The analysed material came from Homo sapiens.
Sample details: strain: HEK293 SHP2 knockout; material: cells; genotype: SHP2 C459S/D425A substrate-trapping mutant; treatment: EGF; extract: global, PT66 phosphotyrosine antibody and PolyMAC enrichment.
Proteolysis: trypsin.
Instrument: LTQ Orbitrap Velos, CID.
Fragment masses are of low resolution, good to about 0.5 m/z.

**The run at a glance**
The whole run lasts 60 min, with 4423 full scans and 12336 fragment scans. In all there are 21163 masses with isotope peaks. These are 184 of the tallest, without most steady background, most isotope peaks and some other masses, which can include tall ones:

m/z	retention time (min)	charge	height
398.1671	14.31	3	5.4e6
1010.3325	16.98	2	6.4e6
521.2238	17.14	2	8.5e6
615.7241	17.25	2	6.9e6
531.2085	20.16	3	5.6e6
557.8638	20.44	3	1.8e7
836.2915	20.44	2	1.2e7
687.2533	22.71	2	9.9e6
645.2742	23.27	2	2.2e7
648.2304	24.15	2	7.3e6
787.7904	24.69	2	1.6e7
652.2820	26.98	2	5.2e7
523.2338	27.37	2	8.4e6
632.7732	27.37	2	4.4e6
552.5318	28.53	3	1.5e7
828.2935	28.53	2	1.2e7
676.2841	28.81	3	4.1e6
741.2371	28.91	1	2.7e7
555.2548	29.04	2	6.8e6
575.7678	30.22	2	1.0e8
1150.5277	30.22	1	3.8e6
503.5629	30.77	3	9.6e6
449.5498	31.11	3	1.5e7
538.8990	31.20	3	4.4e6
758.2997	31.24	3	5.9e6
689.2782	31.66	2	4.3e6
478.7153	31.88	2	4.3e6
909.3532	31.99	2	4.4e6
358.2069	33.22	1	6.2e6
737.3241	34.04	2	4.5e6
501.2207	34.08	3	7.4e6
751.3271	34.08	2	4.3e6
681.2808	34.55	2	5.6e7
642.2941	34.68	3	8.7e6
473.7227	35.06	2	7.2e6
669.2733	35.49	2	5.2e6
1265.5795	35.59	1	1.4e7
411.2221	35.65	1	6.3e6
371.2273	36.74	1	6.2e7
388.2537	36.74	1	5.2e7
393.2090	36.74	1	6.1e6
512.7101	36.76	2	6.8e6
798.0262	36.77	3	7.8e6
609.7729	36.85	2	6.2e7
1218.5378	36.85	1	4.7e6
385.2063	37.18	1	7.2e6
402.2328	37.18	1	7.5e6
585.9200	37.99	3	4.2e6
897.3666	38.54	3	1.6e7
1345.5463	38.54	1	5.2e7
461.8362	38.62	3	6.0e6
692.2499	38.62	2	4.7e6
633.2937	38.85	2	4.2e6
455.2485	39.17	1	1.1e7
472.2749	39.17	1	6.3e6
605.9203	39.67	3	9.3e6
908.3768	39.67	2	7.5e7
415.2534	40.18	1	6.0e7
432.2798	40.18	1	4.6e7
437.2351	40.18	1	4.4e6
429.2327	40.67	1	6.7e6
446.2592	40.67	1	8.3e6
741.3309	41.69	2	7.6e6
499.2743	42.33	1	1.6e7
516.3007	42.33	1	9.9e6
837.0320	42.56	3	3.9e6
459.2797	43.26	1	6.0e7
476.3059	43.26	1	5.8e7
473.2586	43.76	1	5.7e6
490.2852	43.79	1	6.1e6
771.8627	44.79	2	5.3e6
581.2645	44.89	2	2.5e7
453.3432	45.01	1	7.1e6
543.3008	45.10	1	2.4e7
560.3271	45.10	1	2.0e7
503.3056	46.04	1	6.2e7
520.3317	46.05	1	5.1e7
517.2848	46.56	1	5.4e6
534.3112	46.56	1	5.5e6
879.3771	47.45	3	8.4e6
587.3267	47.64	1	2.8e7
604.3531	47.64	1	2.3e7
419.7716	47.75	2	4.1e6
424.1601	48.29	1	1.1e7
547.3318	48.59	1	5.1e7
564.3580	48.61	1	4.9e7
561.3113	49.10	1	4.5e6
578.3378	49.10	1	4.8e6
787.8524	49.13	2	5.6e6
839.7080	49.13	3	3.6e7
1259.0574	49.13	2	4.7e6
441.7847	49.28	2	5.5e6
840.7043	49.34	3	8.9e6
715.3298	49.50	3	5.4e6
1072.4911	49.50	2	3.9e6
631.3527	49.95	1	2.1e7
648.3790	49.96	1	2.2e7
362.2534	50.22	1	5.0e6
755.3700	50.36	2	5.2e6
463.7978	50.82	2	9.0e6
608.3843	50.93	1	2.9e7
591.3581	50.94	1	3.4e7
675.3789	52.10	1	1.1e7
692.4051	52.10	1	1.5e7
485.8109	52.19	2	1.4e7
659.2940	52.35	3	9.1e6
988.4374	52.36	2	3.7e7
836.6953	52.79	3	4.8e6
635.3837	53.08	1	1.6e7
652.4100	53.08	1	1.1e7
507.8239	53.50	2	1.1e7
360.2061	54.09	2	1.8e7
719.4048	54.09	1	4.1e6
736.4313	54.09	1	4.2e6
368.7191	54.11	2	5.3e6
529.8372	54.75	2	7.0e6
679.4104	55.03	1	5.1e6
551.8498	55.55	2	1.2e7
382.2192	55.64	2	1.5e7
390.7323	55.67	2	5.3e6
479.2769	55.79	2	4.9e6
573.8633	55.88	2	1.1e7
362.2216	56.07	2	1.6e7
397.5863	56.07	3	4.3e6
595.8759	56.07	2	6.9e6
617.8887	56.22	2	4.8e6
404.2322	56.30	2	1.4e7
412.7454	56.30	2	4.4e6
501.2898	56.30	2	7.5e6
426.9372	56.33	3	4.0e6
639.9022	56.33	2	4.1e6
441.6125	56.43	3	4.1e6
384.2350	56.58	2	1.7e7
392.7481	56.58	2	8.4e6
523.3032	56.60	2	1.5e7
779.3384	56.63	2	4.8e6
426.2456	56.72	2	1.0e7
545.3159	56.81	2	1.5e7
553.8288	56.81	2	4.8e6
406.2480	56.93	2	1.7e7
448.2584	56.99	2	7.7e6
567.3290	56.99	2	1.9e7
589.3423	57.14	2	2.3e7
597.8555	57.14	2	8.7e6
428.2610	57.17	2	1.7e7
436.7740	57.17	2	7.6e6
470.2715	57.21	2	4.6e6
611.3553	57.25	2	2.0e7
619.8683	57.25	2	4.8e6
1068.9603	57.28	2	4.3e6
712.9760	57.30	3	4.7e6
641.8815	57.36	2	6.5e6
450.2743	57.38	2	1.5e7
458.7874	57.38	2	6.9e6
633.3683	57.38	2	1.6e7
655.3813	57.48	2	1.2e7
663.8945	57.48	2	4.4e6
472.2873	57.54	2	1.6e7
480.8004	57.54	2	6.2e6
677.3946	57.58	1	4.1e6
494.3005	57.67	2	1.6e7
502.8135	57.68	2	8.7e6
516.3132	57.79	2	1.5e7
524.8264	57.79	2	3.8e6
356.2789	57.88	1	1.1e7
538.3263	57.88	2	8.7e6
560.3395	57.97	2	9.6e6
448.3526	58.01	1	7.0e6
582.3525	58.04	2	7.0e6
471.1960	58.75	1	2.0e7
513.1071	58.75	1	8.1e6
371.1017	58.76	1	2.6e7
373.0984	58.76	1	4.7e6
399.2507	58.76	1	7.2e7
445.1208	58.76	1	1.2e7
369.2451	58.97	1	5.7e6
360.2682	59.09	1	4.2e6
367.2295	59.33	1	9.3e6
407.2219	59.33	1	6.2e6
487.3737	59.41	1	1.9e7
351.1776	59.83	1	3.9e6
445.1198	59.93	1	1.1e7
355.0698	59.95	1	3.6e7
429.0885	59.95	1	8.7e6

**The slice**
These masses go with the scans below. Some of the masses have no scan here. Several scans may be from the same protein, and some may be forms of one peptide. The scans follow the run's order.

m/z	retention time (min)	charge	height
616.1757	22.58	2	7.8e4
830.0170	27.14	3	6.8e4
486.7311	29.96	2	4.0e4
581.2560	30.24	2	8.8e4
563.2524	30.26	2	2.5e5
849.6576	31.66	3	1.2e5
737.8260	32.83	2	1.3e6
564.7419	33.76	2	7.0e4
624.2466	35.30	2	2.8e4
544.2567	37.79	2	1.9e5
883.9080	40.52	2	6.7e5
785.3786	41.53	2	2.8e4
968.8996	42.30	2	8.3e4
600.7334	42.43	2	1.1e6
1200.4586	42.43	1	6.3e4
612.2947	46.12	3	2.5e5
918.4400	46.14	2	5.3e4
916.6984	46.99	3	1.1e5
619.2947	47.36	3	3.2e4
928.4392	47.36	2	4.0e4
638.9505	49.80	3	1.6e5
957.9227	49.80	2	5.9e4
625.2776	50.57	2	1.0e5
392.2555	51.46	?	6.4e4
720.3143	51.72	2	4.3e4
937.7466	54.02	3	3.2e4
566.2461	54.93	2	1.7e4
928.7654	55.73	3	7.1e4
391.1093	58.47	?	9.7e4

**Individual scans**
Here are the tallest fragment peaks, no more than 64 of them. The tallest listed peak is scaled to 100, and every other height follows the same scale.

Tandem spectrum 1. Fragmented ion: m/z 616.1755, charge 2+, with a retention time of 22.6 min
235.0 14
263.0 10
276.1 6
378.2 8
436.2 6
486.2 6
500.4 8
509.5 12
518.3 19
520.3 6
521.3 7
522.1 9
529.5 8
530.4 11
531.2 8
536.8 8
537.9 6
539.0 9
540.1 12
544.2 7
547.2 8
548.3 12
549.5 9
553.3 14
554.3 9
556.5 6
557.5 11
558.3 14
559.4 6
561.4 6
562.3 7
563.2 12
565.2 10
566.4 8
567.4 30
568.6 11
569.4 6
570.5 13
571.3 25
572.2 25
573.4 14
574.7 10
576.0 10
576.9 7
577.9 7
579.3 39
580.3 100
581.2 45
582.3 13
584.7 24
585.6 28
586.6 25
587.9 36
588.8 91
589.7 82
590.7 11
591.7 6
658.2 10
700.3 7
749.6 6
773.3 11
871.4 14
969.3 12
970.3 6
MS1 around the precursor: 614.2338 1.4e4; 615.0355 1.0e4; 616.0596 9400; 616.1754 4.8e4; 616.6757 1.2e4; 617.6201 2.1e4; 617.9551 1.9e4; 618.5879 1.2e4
Peak labels:
ion	m/z
y(2) +EK	276.1
y(4) +ED	520.3
y(7) +DS[+79.9663]S[+79.9663]	969.3
b(2) +DF	263.0
b(3) +D	378.2
y(7)-H3PO4	871.4
y(7)-H3PO4(2+)	436.2
a(2)	235.0
precursor-H3PO4(2+)	567.4
y(7) iso1	970.3
Sequences that fit: {"DFDS[+79.9663]S[+79.9663]EDEK": 0.99}
Source protein: Transcriptional regulator ATRX (ATRX, P46100)

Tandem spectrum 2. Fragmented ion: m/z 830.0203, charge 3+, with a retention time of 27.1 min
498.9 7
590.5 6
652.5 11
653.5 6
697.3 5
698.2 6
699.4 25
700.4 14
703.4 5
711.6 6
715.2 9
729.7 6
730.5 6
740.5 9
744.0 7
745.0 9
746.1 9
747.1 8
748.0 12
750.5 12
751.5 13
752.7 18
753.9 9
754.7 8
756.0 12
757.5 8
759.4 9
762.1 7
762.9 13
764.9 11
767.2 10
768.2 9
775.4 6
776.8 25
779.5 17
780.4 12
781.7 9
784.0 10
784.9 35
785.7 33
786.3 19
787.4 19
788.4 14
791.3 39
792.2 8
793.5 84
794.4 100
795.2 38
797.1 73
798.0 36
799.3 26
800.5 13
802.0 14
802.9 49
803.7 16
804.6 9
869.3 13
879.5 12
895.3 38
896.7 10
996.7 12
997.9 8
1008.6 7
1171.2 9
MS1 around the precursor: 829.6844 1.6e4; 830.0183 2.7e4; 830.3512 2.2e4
Peak labels:
ion	m/z
y(6)	751.5
y(11)(2+)	703.4
b(6)	699.4
b(9) +PVT	996.7
b(9)(2+)	498.9
b(13)(2+)	740.5
b(15)(2+) +EE	869.3
b(14)-H3PO4(2+)	756.0
y(15)(2+) or b(8)	895.3
b(6) iso1	700.4
Sequences that fit: {"RPTETNPVTSNS[+79.9663]DEEC[+58.0055]NETVK": 0.60, "RPTETNPVTS[+79.9663]NSDEEC[+58.0055]NETVK": 0.25}
Source protein: Transcriptional regulator ATRX (ATRX, P46100)

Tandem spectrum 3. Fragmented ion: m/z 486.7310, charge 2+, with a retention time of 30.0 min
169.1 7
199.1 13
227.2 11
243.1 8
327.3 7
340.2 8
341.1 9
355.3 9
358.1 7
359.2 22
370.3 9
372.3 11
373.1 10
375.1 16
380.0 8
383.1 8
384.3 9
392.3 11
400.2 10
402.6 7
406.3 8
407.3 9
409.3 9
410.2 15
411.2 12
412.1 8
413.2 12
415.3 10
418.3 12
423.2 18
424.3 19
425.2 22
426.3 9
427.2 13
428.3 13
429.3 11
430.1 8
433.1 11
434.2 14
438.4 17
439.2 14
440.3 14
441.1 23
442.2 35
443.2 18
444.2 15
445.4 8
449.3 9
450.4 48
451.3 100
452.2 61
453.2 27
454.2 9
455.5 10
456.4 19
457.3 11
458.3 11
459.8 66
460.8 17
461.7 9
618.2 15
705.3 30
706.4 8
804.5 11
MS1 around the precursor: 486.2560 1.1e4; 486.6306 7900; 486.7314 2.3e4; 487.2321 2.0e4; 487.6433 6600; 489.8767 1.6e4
Peak labels:
ion	m/z
y(2) +Y[+79.9663]R	418.3
y(4) +SL	618.2
y(5) +S	705.3
y(6) +V	804.5
y(6)(2+)	402.6
y(7)(2+) +P	451.3
b(2) +AP	169.1
b(4) +VS	355.3
b(5) +S	442.2
y(2)-H2O	400.2
b(5)-H2O	424.3
a(4)	327.3
y(5) iso1	706.4
Sequences that fit: {"APVSSLY[+79.9663]R": 0.98}
Source protein: Protocadherin gamma-C3 (PCDHGC3, Q9UN70)

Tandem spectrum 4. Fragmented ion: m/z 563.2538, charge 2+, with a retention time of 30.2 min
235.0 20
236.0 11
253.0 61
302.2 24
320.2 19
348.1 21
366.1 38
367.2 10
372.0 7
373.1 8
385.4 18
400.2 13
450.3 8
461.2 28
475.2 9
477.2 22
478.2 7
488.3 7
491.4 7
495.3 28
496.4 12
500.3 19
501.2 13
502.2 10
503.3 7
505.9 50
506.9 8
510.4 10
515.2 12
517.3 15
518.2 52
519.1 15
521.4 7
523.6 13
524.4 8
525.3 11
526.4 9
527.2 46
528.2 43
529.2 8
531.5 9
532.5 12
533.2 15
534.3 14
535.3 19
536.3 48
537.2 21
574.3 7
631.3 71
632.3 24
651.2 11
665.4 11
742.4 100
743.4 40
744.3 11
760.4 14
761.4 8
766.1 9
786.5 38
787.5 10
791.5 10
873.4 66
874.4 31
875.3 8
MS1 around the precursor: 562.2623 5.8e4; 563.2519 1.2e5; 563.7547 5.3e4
Peak labels:
ion	m/z
y(3) +Y[+79.9663]AK	461.2
y(4) +L	574.3
y(5) +G	631.3
y(6) +E	760.4
y(7) +L	873.4
y(8)(2+) +H	505.9
b(2) +DH	253.0
b(3) +L	366.1
b(4) +E	495.3
b(6) +GL	665.4
b(2)-H2O	235.0
b(3)-H2O	348.1
b(4)-H2O	477.2
b(3) iso1	367.2
b(4) iso1	496.4
y(5) iso1	632.3
y(6) iso1	761.4
y(7) iso1	874.4
Sequences that fit: {"DHLEGLY[+79.9663]AK": 0.99}
Source protein: Partitioning defective 3 homolog B (PARD3B, Q8TEW8)

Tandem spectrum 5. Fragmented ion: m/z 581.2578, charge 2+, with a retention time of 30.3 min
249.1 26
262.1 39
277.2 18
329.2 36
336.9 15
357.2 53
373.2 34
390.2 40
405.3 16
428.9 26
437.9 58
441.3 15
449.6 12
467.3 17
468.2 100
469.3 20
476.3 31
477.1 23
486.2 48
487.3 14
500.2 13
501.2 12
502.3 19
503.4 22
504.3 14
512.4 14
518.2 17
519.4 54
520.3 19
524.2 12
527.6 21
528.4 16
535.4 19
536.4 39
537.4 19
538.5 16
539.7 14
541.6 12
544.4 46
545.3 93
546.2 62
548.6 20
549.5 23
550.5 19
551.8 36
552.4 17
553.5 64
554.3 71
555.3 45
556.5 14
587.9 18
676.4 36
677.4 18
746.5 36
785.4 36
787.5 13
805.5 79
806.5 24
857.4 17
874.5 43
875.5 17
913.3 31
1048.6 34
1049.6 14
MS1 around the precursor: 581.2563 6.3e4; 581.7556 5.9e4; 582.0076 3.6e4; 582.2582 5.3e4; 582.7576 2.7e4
Peak labels:
ion	m/z
y(4)	476.3
y(6) +SI	676.4
y(7) +E	805.5
y(8) +Y[+79.9663]	1048.6
b(2) +IY[+79.9663]	357.2
b(3) +E	486.2
b(3)-H2O	468.2
a(2)	329.2
b(3)-H2O iso1	469.3
b(3) iso1	487.3
y(6) iso1	677.4
y(7) iso1	806.5
y(8) iso1	1049.6
Sequences that fit: {"IY[+79.9663]ESIEEAK": 0.95}
Source protein: Rho-associated protein kinase 2 (ROCK2, O75116)

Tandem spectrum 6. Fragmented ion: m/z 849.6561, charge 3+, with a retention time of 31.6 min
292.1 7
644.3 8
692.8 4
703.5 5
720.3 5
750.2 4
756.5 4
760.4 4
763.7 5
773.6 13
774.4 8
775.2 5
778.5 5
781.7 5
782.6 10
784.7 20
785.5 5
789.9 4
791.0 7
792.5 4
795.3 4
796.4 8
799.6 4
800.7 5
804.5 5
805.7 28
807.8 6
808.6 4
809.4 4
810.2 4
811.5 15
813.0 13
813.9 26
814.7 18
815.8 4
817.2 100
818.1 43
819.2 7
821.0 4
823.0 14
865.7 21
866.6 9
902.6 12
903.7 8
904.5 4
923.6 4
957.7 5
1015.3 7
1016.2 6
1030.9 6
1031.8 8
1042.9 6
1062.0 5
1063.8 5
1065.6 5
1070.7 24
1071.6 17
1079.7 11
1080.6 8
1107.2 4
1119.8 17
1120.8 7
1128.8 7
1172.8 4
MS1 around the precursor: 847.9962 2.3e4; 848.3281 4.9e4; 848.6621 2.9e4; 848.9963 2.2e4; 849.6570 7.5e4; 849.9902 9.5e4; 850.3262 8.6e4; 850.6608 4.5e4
Peak labels:
ion	m/z
y(5)	644.3
y(6) +E	773.6
y(7) +E	902.6
y(8) +Y	1065.6
y(13)(2+)	865.7
b(2) +YQ	292.1
b(11)-H3PO4(2+)	692.8
precursor-H3PO4(3+)	817.2
y(7) iso1	903.7
Sequences that fit: {"YQEDS[+79.9663]DPERS[+79.9663]DYEEQQLQK": 0.75, "YQEDS[+79.9663]DPERSDY[+79.9663]EEQQLQK": 0.20}
Source protein: RNA demethylase ALKBH5 (ALKBH5, Q6P6C2)

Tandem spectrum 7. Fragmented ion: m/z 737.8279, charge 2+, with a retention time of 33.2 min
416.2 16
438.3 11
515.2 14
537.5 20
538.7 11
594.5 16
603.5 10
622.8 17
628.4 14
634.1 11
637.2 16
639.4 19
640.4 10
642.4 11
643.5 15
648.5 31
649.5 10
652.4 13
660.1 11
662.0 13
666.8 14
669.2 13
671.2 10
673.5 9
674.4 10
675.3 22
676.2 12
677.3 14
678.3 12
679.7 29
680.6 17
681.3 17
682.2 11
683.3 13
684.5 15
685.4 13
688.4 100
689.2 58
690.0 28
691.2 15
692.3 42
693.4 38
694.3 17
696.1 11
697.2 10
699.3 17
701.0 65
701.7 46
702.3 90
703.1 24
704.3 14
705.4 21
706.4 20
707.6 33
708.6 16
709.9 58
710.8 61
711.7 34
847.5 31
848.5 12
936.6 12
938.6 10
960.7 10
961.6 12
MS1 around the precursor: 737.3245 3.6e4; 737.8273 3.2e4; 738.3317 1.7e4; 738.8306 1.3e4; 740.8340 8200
Peak labels:
ion	m/z
y(7)	648.5
y(9) +AQ	847.5
y(10) +I	960.7
b(3) +GY[+79.9663]D	416.2
b(4) +V	515.2
b(5) +I	628.4
b(6) +A	699.3
b(6)-H2O	681.3
y(7) iso1	649.5
y(9) iso1	848.5
Sequences that fit: {"GY[+79.9663]DVIAQAQSGTGK": 0.90}
Source protein: Eukaryotic initiation factor 4A-I (EIF4A1, P60842) (or a close relative)

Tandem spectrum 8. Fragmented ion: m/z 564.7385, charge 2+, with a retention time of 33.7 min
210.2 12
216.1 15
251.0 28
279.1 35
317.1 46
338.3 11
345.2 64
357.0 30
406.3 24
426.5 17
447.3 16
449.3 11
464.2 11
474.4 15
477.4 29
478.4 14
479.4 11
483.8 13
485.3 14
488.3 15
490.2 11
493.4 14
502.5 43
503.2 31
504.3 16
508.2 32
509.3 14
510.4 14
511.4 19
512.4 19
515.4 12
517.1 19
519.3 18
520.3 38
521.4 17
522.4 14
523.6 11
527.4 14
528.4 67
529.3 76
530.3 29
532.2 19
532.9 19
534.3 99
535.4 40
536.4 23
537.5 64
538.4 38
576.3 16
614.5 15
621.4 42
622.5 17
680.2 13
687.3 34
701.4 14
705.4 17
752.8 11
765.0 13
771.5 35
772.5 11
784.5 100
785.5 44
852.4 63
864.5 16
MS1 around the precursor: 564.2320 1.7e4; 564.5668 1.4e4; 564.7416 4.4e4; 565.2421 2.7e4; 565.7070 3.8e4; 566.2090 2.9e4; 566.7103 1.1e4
Peak labels:
ion	m/z
y(2) +YR	338.3
y(4) +PV	534.3
y(5) +S	621.4
y(6) +Y	784.5
b(2) +TY[+79.9663]	345.2
b(3) +Y	508.2
b(3)-H2O	490.2
a(2)	317.1
b(3) iso1	509.3
y(4) iso1	535.4
y(5) iso1	622.5
y(6) iso1	785.5
Sequences that fit: {"TY[+79.9663]YSPVYR": 0.90}
Source protein: Plakophilin-4 (PKP4, Q99569)

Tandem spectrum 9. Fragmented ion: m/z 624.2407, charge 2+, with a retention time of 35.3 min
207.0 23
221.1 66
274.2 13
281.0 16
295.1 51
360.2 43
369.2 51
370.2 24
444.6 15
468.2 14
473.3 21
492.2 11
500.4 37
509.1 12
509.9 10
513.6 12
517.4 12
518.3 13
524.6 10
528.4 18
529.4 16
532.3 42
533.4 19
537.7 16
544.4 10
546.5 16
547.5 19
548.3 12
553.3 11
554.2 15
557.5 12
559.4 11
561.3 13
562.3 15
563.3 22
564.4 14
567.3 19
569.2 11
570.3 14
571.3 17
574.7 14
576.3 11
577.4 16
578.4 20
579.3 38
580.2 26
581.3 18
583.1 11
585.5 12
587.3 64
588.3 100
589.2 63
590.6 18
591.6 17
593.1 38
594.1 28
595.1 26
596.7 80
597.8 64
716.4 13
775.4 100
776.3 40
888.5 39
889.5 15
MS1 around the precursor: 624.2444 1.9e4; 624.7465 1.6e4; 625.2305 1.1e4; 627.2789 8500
Peak labels:
ion	m/z
y(2) +VR	274.2
y(4) +EE	532.3
y(5) +Y[+79.9663]	775.4
y(6) +L	888.5
b(3) +DDE	360.2
b(4) +L	473.3
b(5) +Y[+79.9663]	716.4
y(4) iso1	533.4
y(5) iso1	776.3
y(6) iso1	889.5
Sequences that fit: {"DDELY[+79.9663]EEVR": 0.98}
Source protein: Proline-serine-threonine phosphatase-interacting protein 1 (PSTPIP1, O43586)

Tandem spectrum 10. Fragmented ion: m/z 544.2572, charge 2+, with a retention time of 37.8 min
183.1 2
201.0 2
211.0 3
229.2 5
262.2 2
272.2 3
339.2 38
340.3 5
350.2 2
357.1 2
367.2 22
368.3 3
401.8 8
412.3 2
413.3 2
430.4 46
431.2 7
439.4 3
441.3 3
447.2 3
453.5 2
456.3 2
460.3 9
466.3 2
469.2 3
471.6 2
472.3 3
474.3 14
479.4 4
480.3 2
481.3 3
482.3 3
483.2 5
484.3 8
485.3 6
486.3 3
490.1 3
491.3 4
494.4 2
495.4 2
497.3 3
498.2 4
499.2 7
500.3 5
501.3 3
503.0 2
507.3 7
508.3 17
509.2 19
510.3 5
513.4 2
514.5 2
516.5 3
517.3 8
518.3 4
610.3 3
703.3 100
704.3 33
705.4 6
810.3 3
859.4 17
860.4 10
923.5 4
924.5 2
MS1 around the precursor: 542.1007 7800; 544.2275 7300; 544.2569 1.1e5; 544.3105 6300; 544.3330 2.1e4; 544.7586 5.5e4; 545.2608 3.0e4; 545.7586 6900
Peak labels:
ion	m/z
y(4)	460.3
y(5) +Y[+79.9663]	703.3
y(6)(2+) +V	401.8
y(7) +G	859.4
y(7)(2+)	430.4
b(2) +EV	229.2
b(4)-H2O	367.2
b(5)-H2O	610.3
b(7)-H2O	810.3
b(4)-H2O iso1	368.3
y(5) iso1	704.3
y(7) iso1	860.4
Sequences that fit: {"EVGVY[+79.9663]EALK": 0.99}
Source protein: Malate dehydrogenase, cytoplasmic (MDH1, P40925)

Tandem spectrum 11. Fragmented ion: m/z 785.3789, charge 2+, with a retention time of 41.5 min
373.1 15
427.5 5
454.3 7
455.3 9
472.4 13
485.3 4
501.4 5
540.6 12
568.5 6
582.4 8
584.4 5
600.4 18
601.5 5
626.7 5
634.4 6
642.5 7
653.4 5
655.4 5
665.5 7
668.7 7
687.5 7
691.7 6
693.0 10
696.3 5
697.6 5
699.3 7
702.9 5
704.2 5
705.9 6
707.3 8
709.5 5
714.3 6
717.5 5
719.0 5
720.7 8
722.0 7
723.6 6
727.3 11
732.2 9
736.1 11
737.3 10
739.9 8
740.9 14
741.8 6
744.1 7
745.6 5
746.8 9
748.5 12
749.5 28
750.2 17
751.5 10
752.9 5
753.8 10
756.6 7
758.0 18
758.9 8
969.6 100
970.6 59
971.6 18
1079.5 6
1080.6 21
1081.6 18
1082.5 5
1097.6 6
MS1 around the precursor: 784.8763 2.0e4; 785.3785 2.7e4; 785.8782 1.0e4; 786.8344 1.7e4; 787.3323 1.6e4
Peak labels:
ion	m/z
y(7)	969.6
y(8) +Q	1097.6
b(4)	373.1
b(5) +V	472.4
b(6) +Q	600.4
b(7) +P	697.6
y(8)-NH3	1080.6
b(5)-H2O	454.3
b(6)-H2O	582.4
b(6) iso1	601.5
y(7) iso1	970.6
y(8)-NH3 iso1	1081.6
Sequences that fit: {"VSDAVQPNNY[+79.9663]LIR picked at isotope +1": 0.99}
Source protein: Plakophilin-4 (PKP4, Q99569)

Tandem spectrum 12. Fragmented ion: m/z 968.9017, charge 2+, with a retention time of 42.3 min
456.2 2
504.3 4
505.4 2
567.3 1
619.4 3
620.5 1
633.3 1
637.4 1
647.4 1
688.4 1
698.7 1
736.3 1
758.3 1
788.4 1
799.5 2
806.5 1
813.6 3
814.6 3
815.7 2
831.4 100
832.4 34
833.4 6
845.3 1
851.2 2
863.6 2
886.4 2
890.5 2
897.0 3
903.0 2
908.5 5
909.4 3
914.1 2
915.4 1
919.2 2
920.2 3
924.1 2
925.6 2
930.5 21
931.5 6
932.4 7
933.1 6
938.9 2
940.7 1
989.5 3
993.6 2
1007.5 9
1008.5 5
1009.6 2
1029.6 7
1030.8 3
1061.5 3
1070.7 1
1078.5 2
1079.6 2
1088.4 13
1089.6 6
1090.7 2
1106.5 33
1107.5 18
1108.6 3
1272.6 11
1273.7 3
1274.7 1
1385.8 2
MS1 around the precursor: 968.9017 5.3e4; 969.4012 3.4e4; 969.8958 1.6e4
Peak labels:
ion	m/z
y(4)	504.3
y(5) +D	619.4
y(7) +PD	831.4
y(8) +V	930.5
y(9) +V	1029.6
y(10) +Y[+79.9663]	1272.6
b(7)	908.5
b(8) +V	1007.5
b(9) +V	1106.5
y(7)-NH3	814.6
b(8)-H2O	989.5
b(9)-H2O	1088.4
y(4) iso1	505.4
y(5) iso1	620.5
y(7) iso1	832.4
b(7) iso1	909.4
y(8) iso1	931.5
b(8) iso1	1008.5
b(9)-H2O iso1	1089.6
b(9) iso1	1107.5
y(10) iso1	1273.7
Sequences that fit: {"GYSDEIY[+79.9663]VVPDDSQNR": 0.95, "GYS[+79.9663]DEIYVVPDDSQNR": 0.05}
Source protein: Rho GTPase-activating protein 5 (ARHGAP5, Q13017)

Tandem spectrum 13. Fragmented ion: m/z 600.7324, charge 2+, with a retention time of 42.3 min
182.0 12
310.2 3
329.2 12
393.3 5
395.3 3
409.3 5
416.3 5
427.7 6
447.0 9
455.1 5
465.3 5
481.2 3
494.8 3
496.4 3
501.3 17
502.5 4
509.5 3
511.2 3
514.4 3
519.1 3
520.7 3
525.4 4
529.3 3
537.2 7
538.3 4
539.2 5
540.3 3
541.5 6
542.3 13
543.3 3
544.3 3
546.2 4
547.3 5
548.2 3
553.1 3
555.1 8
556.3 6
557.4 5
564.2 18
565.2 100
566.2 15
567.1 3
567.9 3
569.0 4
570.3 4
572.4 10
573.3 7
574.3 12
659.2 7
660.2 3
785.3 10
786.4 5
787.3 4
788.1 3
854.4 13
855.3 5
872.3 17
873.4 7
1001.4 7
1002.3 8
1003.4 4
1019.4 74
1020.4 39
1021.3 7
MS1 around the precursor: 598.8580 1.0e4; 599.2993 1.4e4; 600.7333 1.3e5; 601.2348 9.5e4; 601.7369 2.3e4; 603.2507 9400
Peak labels:
ion	m/z
y(1) +Y	182.0
y(2) +F	329.2
y(3) +S	416.3
y(4) +Y[+79.9663]	659.2
b(5)	542.3
b(6) +Y[+79.9663]	785.3
b(7) +S	872.3
b(8) +F	1019.4
b(7)-H2O	854.4
b(8)-H2O	1001.4
b(8)-NH3	1002.3
b(5) iso1	543.3
y(4) iso1	660.2
b(6) iso1	786.4
b(7) iso1	873.4
b(8)-NH3 iso1	1003.4
b(8) iso1	1020.4
Sequences that fit: {"AVENQY[+79.9663]SFY": 0.99}
Source protein: SH2B adapter protein 2 (SH2B2, O14492)

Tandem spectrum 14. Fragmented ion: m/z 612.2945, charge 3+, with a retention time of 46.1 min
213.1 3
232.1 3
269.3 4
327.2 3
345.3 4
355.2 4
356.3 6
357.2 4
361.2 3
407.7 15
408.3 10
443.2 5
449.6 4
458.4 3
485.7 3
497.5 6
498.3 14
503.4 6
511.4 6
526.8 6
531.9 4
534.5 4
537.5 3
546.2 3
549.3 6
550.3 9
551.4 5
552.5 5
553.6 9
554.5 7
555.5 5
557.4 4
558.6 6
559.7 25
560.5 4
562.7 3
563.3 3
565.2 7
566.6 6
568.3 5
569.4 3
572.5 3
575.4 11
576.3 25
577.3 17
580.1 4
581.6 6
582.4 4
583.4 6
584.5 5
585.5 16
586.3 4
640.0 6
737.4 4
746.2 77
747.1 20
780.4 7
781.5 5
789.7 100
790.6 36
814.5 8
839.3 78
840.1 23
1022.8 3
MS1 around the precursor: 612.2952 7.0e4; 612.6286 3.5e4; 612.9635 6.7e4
Peak labels:
ion	m/z
y(2) +GR	232.1
y(3) +E	361.2
y(6) +PIY[+79.9663]	814.5
y(6)(2+)	407.7
y(10)(2+)	640.0
y(12)(2+) +PD	746.2
y(13)(2+) +S	789.7
y(14)(2+) +V	839.3
b(4)	345.3
b(6) +PD	557.4
b(10)(2+)	511.4
b(4)-H2O	327.2
b(11)(2+) or y(14)(3+)	559.7
Sequences that fit: {"SAVSPDLHITPIY[+79.9663]EGR": 0.99}
Source protein: Plakophilin-4 (PKP4, Q99569)

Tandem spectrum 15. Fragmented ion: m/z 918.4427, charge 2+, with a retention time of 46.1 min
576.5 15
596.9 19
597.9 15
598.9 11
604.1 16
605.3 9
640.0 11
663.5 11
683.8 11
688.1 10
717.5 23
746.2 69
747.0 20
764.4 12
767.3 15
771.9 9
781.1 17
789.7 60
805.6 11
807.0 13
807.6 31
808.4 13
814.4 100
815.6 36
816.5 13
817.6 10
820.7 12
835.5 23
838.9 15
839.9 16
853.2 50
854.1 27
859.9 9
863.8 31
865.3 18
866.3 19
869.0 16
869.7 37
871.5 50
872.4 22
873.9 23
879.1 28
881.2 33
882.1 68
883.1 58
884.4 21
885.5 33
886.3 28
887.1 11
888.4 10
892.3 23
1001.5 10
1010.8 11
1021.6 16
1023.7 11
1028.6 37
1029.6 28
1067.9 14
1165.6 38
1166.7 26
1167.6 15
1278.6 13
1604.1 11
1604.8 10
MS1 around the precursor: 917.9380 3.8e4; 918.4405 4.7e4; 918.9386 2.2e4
Peak labels:
ion	m/z
y(4)	604.1
y(6) +PI	814.4
y(8) +IT	1028.6
y(9) +H	1165.6
y(10) +L	1278.6
y(10)(2+)	640.0
y(12)(2+) +PD	746.2
y(13)(2+) +S	789.7
b(10)	1021.6
y(6) iso1	815.6
y(8) iso1	1029.6
y(9) iso1	1166.7
Sequences that fit: {"SAVSPDLHITPIY[+79.9663]EGR picked at isotope +1": 0.99}
Source protein: Plakophilin-4 (PKP4, Q99569)

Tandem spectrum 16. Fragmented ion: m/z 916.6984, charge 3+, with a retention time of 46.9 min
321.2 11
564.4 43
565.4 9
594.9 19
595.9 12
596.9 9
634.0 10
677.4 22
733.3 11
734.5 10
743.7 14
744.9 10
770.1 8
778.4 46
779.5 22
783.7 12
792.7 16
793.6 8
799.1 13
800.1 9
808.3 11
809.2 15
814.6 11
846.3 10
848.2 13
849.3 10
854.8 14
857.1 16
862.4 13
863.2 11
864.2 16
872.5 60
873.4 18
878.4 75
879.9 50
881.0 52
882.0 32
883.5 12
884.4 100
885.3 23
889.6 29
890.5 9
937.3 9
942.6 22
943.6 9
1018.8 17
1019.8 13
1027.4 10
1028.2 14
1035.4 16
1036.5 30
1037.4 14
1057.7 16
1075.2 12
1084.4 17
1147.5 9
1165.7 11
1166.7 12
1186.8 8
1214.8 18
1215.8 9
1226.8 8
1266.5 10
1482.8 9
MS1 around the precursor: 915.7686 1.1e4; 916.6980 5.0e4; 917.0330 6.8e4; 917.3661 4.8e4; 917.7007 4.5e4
Peak labels:
ion	m/z
y(3) +SSK	321.2
y(4) +Y[+79.9663]	564.4
y(5) +L	677.4
y(6) +T	778.4
y(8) +EE	1036.5
y(10) +TE	1266.5
y(10)(2+)	634.0
y(13)(2+) +ET[+79.9663]D	846.3
b(7)	814.6
b(8) +Q	942.6
b(9) +D	1057.7
b(12) +ET[+79.9663]D	1482.8
b(13)(2+) +T	792.7
b(14)(2+) +E	857.1
b(19)(2+)	1214.8
y(9)-H2O	1147.5
b(15)-H3PO4(2+)	872.5
precursor-H3PO4(3+)	884.4
y(4) iso1	565.4
y(6) iso1	779.5
b(8) iso1	943.6
y(8) iso1	1037.4
Sequences that fit: {"SLLSHEFQDET[+79.9663]DTEEETLY[+79.9663]SSK": 0.85}
Source protein: Carboxypeptidase D (CPD, O75976)

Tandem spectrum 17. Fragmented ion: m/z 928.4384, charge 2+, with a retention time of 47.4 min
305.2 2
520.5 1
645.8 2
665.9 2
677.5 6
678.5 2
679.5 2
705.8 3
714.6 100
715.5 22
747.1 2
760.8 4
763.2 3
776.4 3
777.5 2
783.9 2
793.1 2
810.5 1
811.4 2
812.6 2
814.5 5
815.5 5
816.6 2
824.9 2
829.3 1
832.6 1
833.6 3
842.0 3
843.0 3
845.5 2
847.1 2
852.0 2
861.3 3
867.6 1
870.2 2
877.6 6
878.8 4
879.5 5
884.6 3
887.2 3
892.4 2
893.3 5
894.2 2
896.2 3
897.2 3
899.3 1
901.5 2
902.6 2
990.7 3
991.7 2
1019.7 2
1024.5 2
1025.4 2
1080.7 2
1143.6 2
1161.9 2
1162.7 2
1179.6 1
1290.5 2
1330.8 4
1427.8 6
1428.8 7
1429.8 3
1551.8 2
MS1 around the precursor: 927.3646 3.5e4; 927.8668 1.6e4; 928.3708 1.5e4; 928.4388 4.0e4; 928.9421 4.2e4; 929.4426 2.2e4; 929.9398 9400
Peak labels:
ion	m/z
y(7)	677.5
y(8) +V	776.4
y(9) +T	877.6
y(10) +L	990.7
y(12) +PY[+79.9663]	1330.8
y(12)(2+)	665.9
y(13) +P	1427.8
y(13)(2+)	714.6
b(14)	1551.8
y(7) iso1	678.5
y(8) iso1	777.5
y(9) iso1	878.8
Sequences that fit: {"ALDEPPY[+79.9663]LTVGTDVSAK": 0.99}
Source protein: AT-rich interactive domain-containing protein 4B (ARID4B, Q4LE39)

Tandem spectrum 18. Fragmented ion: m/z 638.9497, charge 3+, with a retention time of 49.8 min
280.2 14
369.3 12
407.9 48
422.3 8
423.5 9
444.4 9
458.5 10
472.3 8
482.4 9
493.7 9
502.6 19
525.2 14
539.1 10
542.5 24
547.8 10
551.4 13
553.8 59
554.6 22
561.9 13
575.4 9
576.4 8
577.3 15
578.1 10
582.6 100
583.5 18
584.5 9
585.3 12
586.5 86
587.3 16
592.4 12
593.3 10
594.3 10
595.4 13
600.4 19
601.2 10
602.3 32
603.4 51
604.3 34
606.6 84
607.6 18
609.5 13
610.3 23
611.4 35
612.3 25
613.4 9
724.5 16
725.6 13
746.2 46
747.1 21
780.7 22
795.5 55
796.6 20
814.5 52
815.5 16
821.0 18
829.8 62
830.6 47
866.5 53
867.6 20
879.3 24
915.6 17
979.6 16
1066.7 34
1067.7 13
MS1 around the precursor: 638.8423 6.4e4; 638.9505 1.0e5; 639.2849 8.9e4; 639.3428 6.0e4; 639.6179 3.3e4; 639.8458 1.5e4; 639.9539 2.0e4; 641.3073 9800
Compared with scan 14, the neutral mass is about 79.97 Da heavier. Shared peaks include that scan's y(6), y(6)(2+) and y(12)(2+). Shifted by that mass, divided by the ion's charge: that scan's b(10)(2+) to 551.4, y(13)(2+) to 829.8, y(14)(2+) to 879.3.
Peak labels:
ion	m/z
y(6)	814.5
y(6)(2+)	407.9
y(7) +T	915.6
y(12)(2+)	746.2
y(13)(2+) +S[+79.9663]	829.8
y(14)(2+) +V	879.3
y(14)(3+)	586.5
b(8)(2+)	444.4
b(10)(2+) +IT	551.4
b(10)-H3PO4(2+)	502.6
precursor-H3PO4(3+)	606.6
y(6) iso1	815.5
Sequences that fit: {"SAVS[+79.9663]PDLHITPIY[+79.9663]EGR": 0.95}
Source protein: Plakophilin-4 (PKP4, Q99569)

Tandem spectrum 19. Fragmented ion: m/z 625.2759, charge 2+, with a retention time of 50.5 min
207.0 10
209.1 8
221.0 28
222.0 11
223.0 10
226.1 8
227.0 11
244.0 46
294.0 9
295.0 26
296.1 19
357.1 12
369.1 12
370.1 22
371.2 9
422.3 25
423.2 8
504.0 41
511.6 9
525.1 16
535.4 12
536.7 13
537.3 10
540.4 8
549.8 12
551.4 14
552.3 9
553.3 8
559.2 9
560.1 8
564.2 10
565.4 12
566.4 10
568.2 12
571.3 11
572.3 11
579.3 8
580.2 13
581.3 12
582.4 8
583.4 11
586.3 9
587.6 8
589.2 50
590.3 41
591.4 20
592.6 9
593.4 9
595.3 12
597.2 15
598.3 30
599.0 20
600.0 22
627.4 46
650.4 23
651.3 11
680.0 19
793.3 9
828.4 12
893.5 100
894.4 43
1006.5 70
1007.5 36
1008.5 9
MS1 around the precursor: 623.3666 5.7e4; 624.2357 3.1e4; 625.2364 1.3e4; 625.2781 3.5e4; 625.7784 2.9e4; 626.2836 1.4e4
Peak labels:
ion	m/z
y(3) +FQK	422.3
y(4) +I	535.4
y(5) +D	650.4
y(6) +Y[+79.9663]	893.5
y(7) +I	1006.5
y(7)(2+)	504.0
b(2) +DQ	244.0
b(3) +I	357.1
b(4) +Y[+79.9663]	600.0
b(6) +DI	828.4
b(2)-H2O	226.1
b(2)-NH3	227.0
y(3) iso1	423.2
y(5) iso1	651.3
y(6) iso1	894.4
y(7) iso1	1007.5
Sequences that fit: {"DQIY[+79.9663]DIFQK": 0.99}
Source protein: Eukaryotic initiation factor 4A-I (EIF4A1, P60842)

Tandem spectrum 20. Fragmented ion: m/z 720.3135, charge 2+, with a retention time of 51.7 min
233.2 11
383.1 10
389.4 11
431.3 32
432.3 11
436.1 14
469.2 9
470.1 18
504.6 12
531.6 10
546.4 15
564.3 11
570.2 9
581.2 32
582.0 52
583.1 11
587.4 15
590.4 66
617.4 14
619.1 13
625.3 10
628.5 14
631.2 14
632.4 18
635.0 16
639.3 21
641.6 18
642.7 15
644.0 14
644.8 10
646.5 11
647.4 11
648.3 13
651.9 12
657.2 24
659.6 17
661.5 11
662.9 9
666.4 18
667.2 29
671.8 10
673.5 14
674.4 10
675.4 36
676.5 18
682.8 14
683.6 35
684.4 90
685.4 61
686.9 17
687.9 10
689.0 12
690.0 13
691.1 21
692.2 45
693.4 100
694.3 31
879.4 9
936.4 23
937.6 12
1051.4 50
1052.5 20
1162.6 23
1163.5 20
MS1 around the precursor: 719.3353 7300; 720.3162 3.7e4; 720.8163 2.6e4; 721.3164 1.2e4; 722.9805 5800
Peak labels:
ion	m/z
y(4)	431.3
y(5) +D	546.4
y(6) +F	693.4
y(7) +Y[+79.9663]	936.4
y(8) +D	1051.4
y(9)(2+) +Q	590.4
b(3) +FLQ	389.4
a(2)	233.2
b(9)-H2O or y(9)-NH3	1162.6
y(4) iso1	432.3
y(6) iso1	694.3
y(7) iso1	937.6
y(8) iso1	1052.5
Sequences that fit: {"FLQDY[+79.9663]FDGNLK": 0.99}
Source protein: Protein disulfide-isomerase A3 (PDIA3, P30101)

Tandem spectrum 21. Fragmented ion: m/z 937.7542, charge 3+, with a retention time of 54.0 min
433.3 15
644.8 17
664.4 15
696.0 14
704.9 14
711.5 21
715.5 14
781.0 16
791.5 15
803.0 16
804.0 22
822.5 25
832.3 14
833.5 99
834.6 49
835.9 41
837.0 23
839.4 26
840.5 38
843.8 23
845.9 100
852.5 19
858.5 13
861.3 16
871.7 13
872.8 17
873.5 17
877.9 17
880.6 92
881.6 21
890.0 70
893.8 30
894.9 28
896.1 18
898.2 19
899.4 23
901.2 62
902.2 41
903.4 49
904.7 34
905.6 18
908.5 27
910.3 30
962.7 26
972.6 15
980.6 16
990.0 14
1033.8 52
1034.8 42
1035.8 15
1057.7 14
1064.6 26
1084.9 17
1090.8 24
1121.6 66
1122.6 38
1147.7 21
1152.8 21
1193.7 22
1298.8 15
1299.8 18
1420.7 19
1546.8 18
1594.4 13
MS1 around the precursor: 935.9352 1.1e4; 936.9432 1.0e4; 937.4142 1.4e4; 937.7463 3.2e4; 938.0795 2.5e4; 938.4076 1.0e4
Peak labels:
ion	m/z
y(7)	833.5
y(8) +E	962.7
y(9) +A	1033.8
y(14)(2+)	845.9
y(15)(2+) +D	903.4
y(19)(2+)	1147.7
y(22)(3+) +LAH	872.8
b(10)	1121.6
b(13) +PSD	1420.7
b(15)(2+) +N[+0.9840]Y[+79.9663]	890.0
b(17)(2+) +AE	990.0
b(20)(2+) +PID	1152.8
y(7) iso1	834.6
y(9) iso1	1034.8
b(10) iso1	1122.6
Sequences that fit: {"VPLAHPEDM[+15.9949]DPSDN[+0.9840]Y[+79.9663]AEPIDTIFK": 0.50}
Source protein: Rho GTPase-activating protein 5 (ARHGAP5, Q13017), if the peptide is right

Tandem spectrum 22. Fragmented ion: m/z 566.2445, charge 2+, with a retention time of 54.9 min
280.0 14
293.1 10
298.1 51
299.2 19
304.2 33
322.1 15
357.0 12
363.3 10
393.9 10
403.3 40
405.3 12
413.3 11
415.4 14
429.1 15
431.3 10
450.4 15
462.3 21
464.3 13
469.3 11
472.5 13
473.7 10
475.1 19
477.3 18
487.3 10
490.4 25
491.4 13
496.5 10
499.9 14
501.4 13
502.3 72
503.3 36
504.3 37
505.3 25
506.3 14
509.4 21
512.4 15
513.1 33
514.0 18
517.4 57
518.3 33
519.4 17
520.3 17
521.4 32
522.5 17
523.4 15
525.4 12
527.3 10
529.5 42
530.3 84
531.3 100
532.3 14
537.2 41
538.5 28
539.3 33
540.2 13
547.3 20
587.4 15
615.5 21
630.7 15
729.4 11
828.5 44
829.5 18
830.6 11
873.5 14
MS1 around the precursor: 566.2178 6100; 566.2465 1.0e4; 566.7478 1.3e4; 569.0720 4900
Peak labels:
ion	m/z
y(2) +ER	304.2
y(3) +V	403.3
y(4) +N	517.4
y(6) +Y[+79.9663]I	873.5
b(3) +[-17.0265]-QFY[+79.9663]	502.3
b(4) +I	615.5
b(5) +N	729.4
b(6) +V	828.5
b(6) iso1	829.5
Sequences that fit: {"[-17.0265]-QFY[+79.9663]INVER": 0.95}
Source protein: Eukaryotic initiation factor 4A-I (EIF4A1, P60842) (or a close relative)

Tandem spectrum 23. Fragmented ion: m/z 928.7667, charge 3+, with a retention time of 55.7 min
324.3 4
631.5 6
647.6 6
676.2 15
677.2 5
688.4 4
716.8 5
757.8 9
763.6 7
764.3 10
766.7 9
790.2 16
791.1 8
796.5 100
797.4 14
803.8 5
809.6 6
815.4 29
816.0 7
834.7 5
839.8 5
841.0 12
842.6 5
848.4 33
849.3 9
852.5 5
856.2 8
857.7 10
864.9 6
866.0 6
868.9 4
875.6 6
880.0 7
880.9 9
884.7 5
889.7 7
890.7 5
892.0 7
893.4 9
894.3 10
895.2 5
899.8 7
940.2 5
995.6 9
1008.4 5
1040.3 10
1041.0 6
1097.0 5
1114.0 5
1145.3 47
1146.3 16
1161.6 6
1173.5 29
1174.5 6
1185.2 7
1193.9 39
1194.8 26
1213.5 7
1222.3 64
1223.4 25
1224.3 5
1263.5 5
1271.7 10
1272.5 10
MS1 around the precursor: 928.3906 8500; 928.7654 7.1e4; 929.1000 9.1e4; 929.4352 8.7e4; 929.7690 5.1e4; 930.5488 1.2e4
Peak labels:
ion	m/z
y(11)(2+)	676.2
y(13)(2+) +FT[+79.9663]	839.8
y(17)(2+)	1040.3
y(19)(2+) +PL	1145.3
y(20)(2+) +P	1193.9
y(20)(3+)	796.5
y(21)(2+) +G	1222.3
y(22)(2+) +V	1271.7
y(22)(3+)	848.4
y(16)-H2O(2+)	995.6
b(7)-H2O	688.4
b(14)(2+) or y(12)(2+)	766.7
b(16)(2+) or y(14)-NH3(2+)	880.9
Sequences that fit: {"ELVGPPLAETVFT[+79.9663]PKTS[+79.9663]PENVQDR": 0.75, "ELVGPPLAET[+79.9663]VFTPKTS[+79.9663]PENVQDR": 0.10, "ELVGPPLAETVFTPKT[+79.9663]S[+79.9663]PENVQDR": 0.05}
Source protein: E3 SUMO-protein ligase RanBP2 (RANBP2, P49792)

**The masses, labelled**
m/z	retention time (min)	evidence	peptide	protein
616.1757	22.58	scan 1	DFDS[+79.9663]S[+79.9663]EDEK	ATRX
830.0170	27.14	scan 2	RPTETNPVTSNS[+79.9663]DEEC[+58.0055]NETVK (site uncertain)	ATRX
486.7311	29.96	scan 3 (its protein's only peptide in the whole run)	APVSSLY[+79.9663]R	PCDHGC3 (rests on one peptide)
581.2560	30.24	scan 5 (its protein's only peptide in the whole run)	IY[+79.9663]ESIEEAK	ROCK2 (rests on one peptide)
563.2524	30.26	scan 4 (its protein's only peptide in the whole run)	DHLEGLY[+79.9663]AK	PARD3B (rests on one peptide)
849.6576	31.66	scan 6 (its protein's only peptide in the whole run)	YQEDS[+79.9663]DPERS[+79.9663]DYEEQQLQK (site uncertain)	ALKBH5 (rests on one peptide)
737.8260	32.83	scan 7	GY[+79.9663]DVIAQAQSGTGK	EIF4A1 (or a close relative)
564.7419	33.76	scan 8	TY[+79.9663]YSPVYR	PKP4
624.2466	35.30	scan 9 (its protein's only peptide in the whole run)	DDELY[+79.9663]EEVR	PSTPIP1 (rests on one peptide)
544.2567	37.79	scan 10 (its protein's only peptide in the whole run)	EVGVY[+79.9663]EALK	MDH1 (rests on one peptide)
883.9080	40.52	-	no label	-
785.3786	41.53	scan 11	VSDAVQPNNY[+79.9663]LIR picked at isotope +1	PKP4
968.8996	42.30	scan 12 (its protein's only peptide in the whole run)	GYSDEIY[+79.9663]VVPDDSQNR (site uncertain)	ARHGAP5 (rests on one peptide)
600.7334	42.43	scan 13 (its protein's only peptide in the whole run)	AVENQY[+79.9663]SFY	SH2B2 (rests on one peptide)
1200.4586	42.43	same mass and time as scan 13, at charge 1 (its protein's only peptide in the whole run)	AVENQY[+79.9663]SFY	SH2B2 (rests on one peptide)
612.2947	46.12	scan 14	SAVSPDLHITPIY[+79.9663]EGR	PKP4
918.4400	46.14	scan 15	SAVSPDLHITPIY[+79.9663]EGR picked at isotope +1	PKP4
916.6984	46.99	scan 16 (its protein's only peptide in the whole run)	SLLSHEFQDET[+79.9663]DTEEETLY[+79.9663]SSK	CPD (rests on one peptide)
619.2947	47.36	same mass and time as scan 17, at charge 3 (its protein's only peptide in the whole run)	ALDEPPY[+79.9663]LTVGTDVSAK	ARID4B (rests on one peptide)
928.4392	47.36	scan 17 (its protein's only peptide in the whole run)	ALDEPPY[+79.9663]LTVGTDVSAK	ARID4B (rests on one peptide)
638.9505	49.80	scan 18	SAVS[+79.9663]PDLHITPIY[+79.9663]EGR	PKP4
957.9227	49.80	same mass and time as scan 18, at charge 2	SAVS[+79.9663]PDLHITPIY[+79.9663]EGR	PKP4
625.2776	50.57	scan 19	DQIY[+79.9663]DIFQK	EIF4A1
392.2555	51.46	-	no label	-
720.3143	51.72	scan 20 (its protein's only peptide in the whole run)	FLQDY[+79.9663]FDGNLK	PDIA3 (rests on one peptide)
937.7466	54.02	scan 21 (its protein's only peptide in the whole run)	VPLAHPEDM[+15.9949]DPSDN[+0.9840]Y[+79.9663]AEPIDTIFK (only a guess)	ARHGAP5, if the peptide is right (rests on one peptide)
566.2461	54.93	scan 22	[-17.0265]-QFY[+79.9663]INVER	EIF4A1 (or a close relative)
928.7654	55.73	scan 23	ELVGPPLAETVFT[+79.9663]PKTS[+79.9663]PENVQDR (site uncertain)	RANBP2
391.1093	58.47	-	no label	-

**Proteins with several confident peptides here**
- Scans 1 and 2: 2 peptides of Transcriptional regulator ATRX (ATRX, P46100). These scans cover residues 666-686 and 846-854 of its 2492 residues.
- Scans 7, 19 and 22: 3 peptides of Eukaryotic initiation factor 4A-I (EIF4A1, P60842). These scans cover residues 69-82, 194-202 and 248-255 of its 406 residues. 2 of the peptides could also come from a close relative.
- Scans 8, 11, 14, 15 and 18: 3 peptides of Plakophilin-4 (PKP4, Q99569). These scans cover residues 105-117 and 403-426 of its 1192 residues.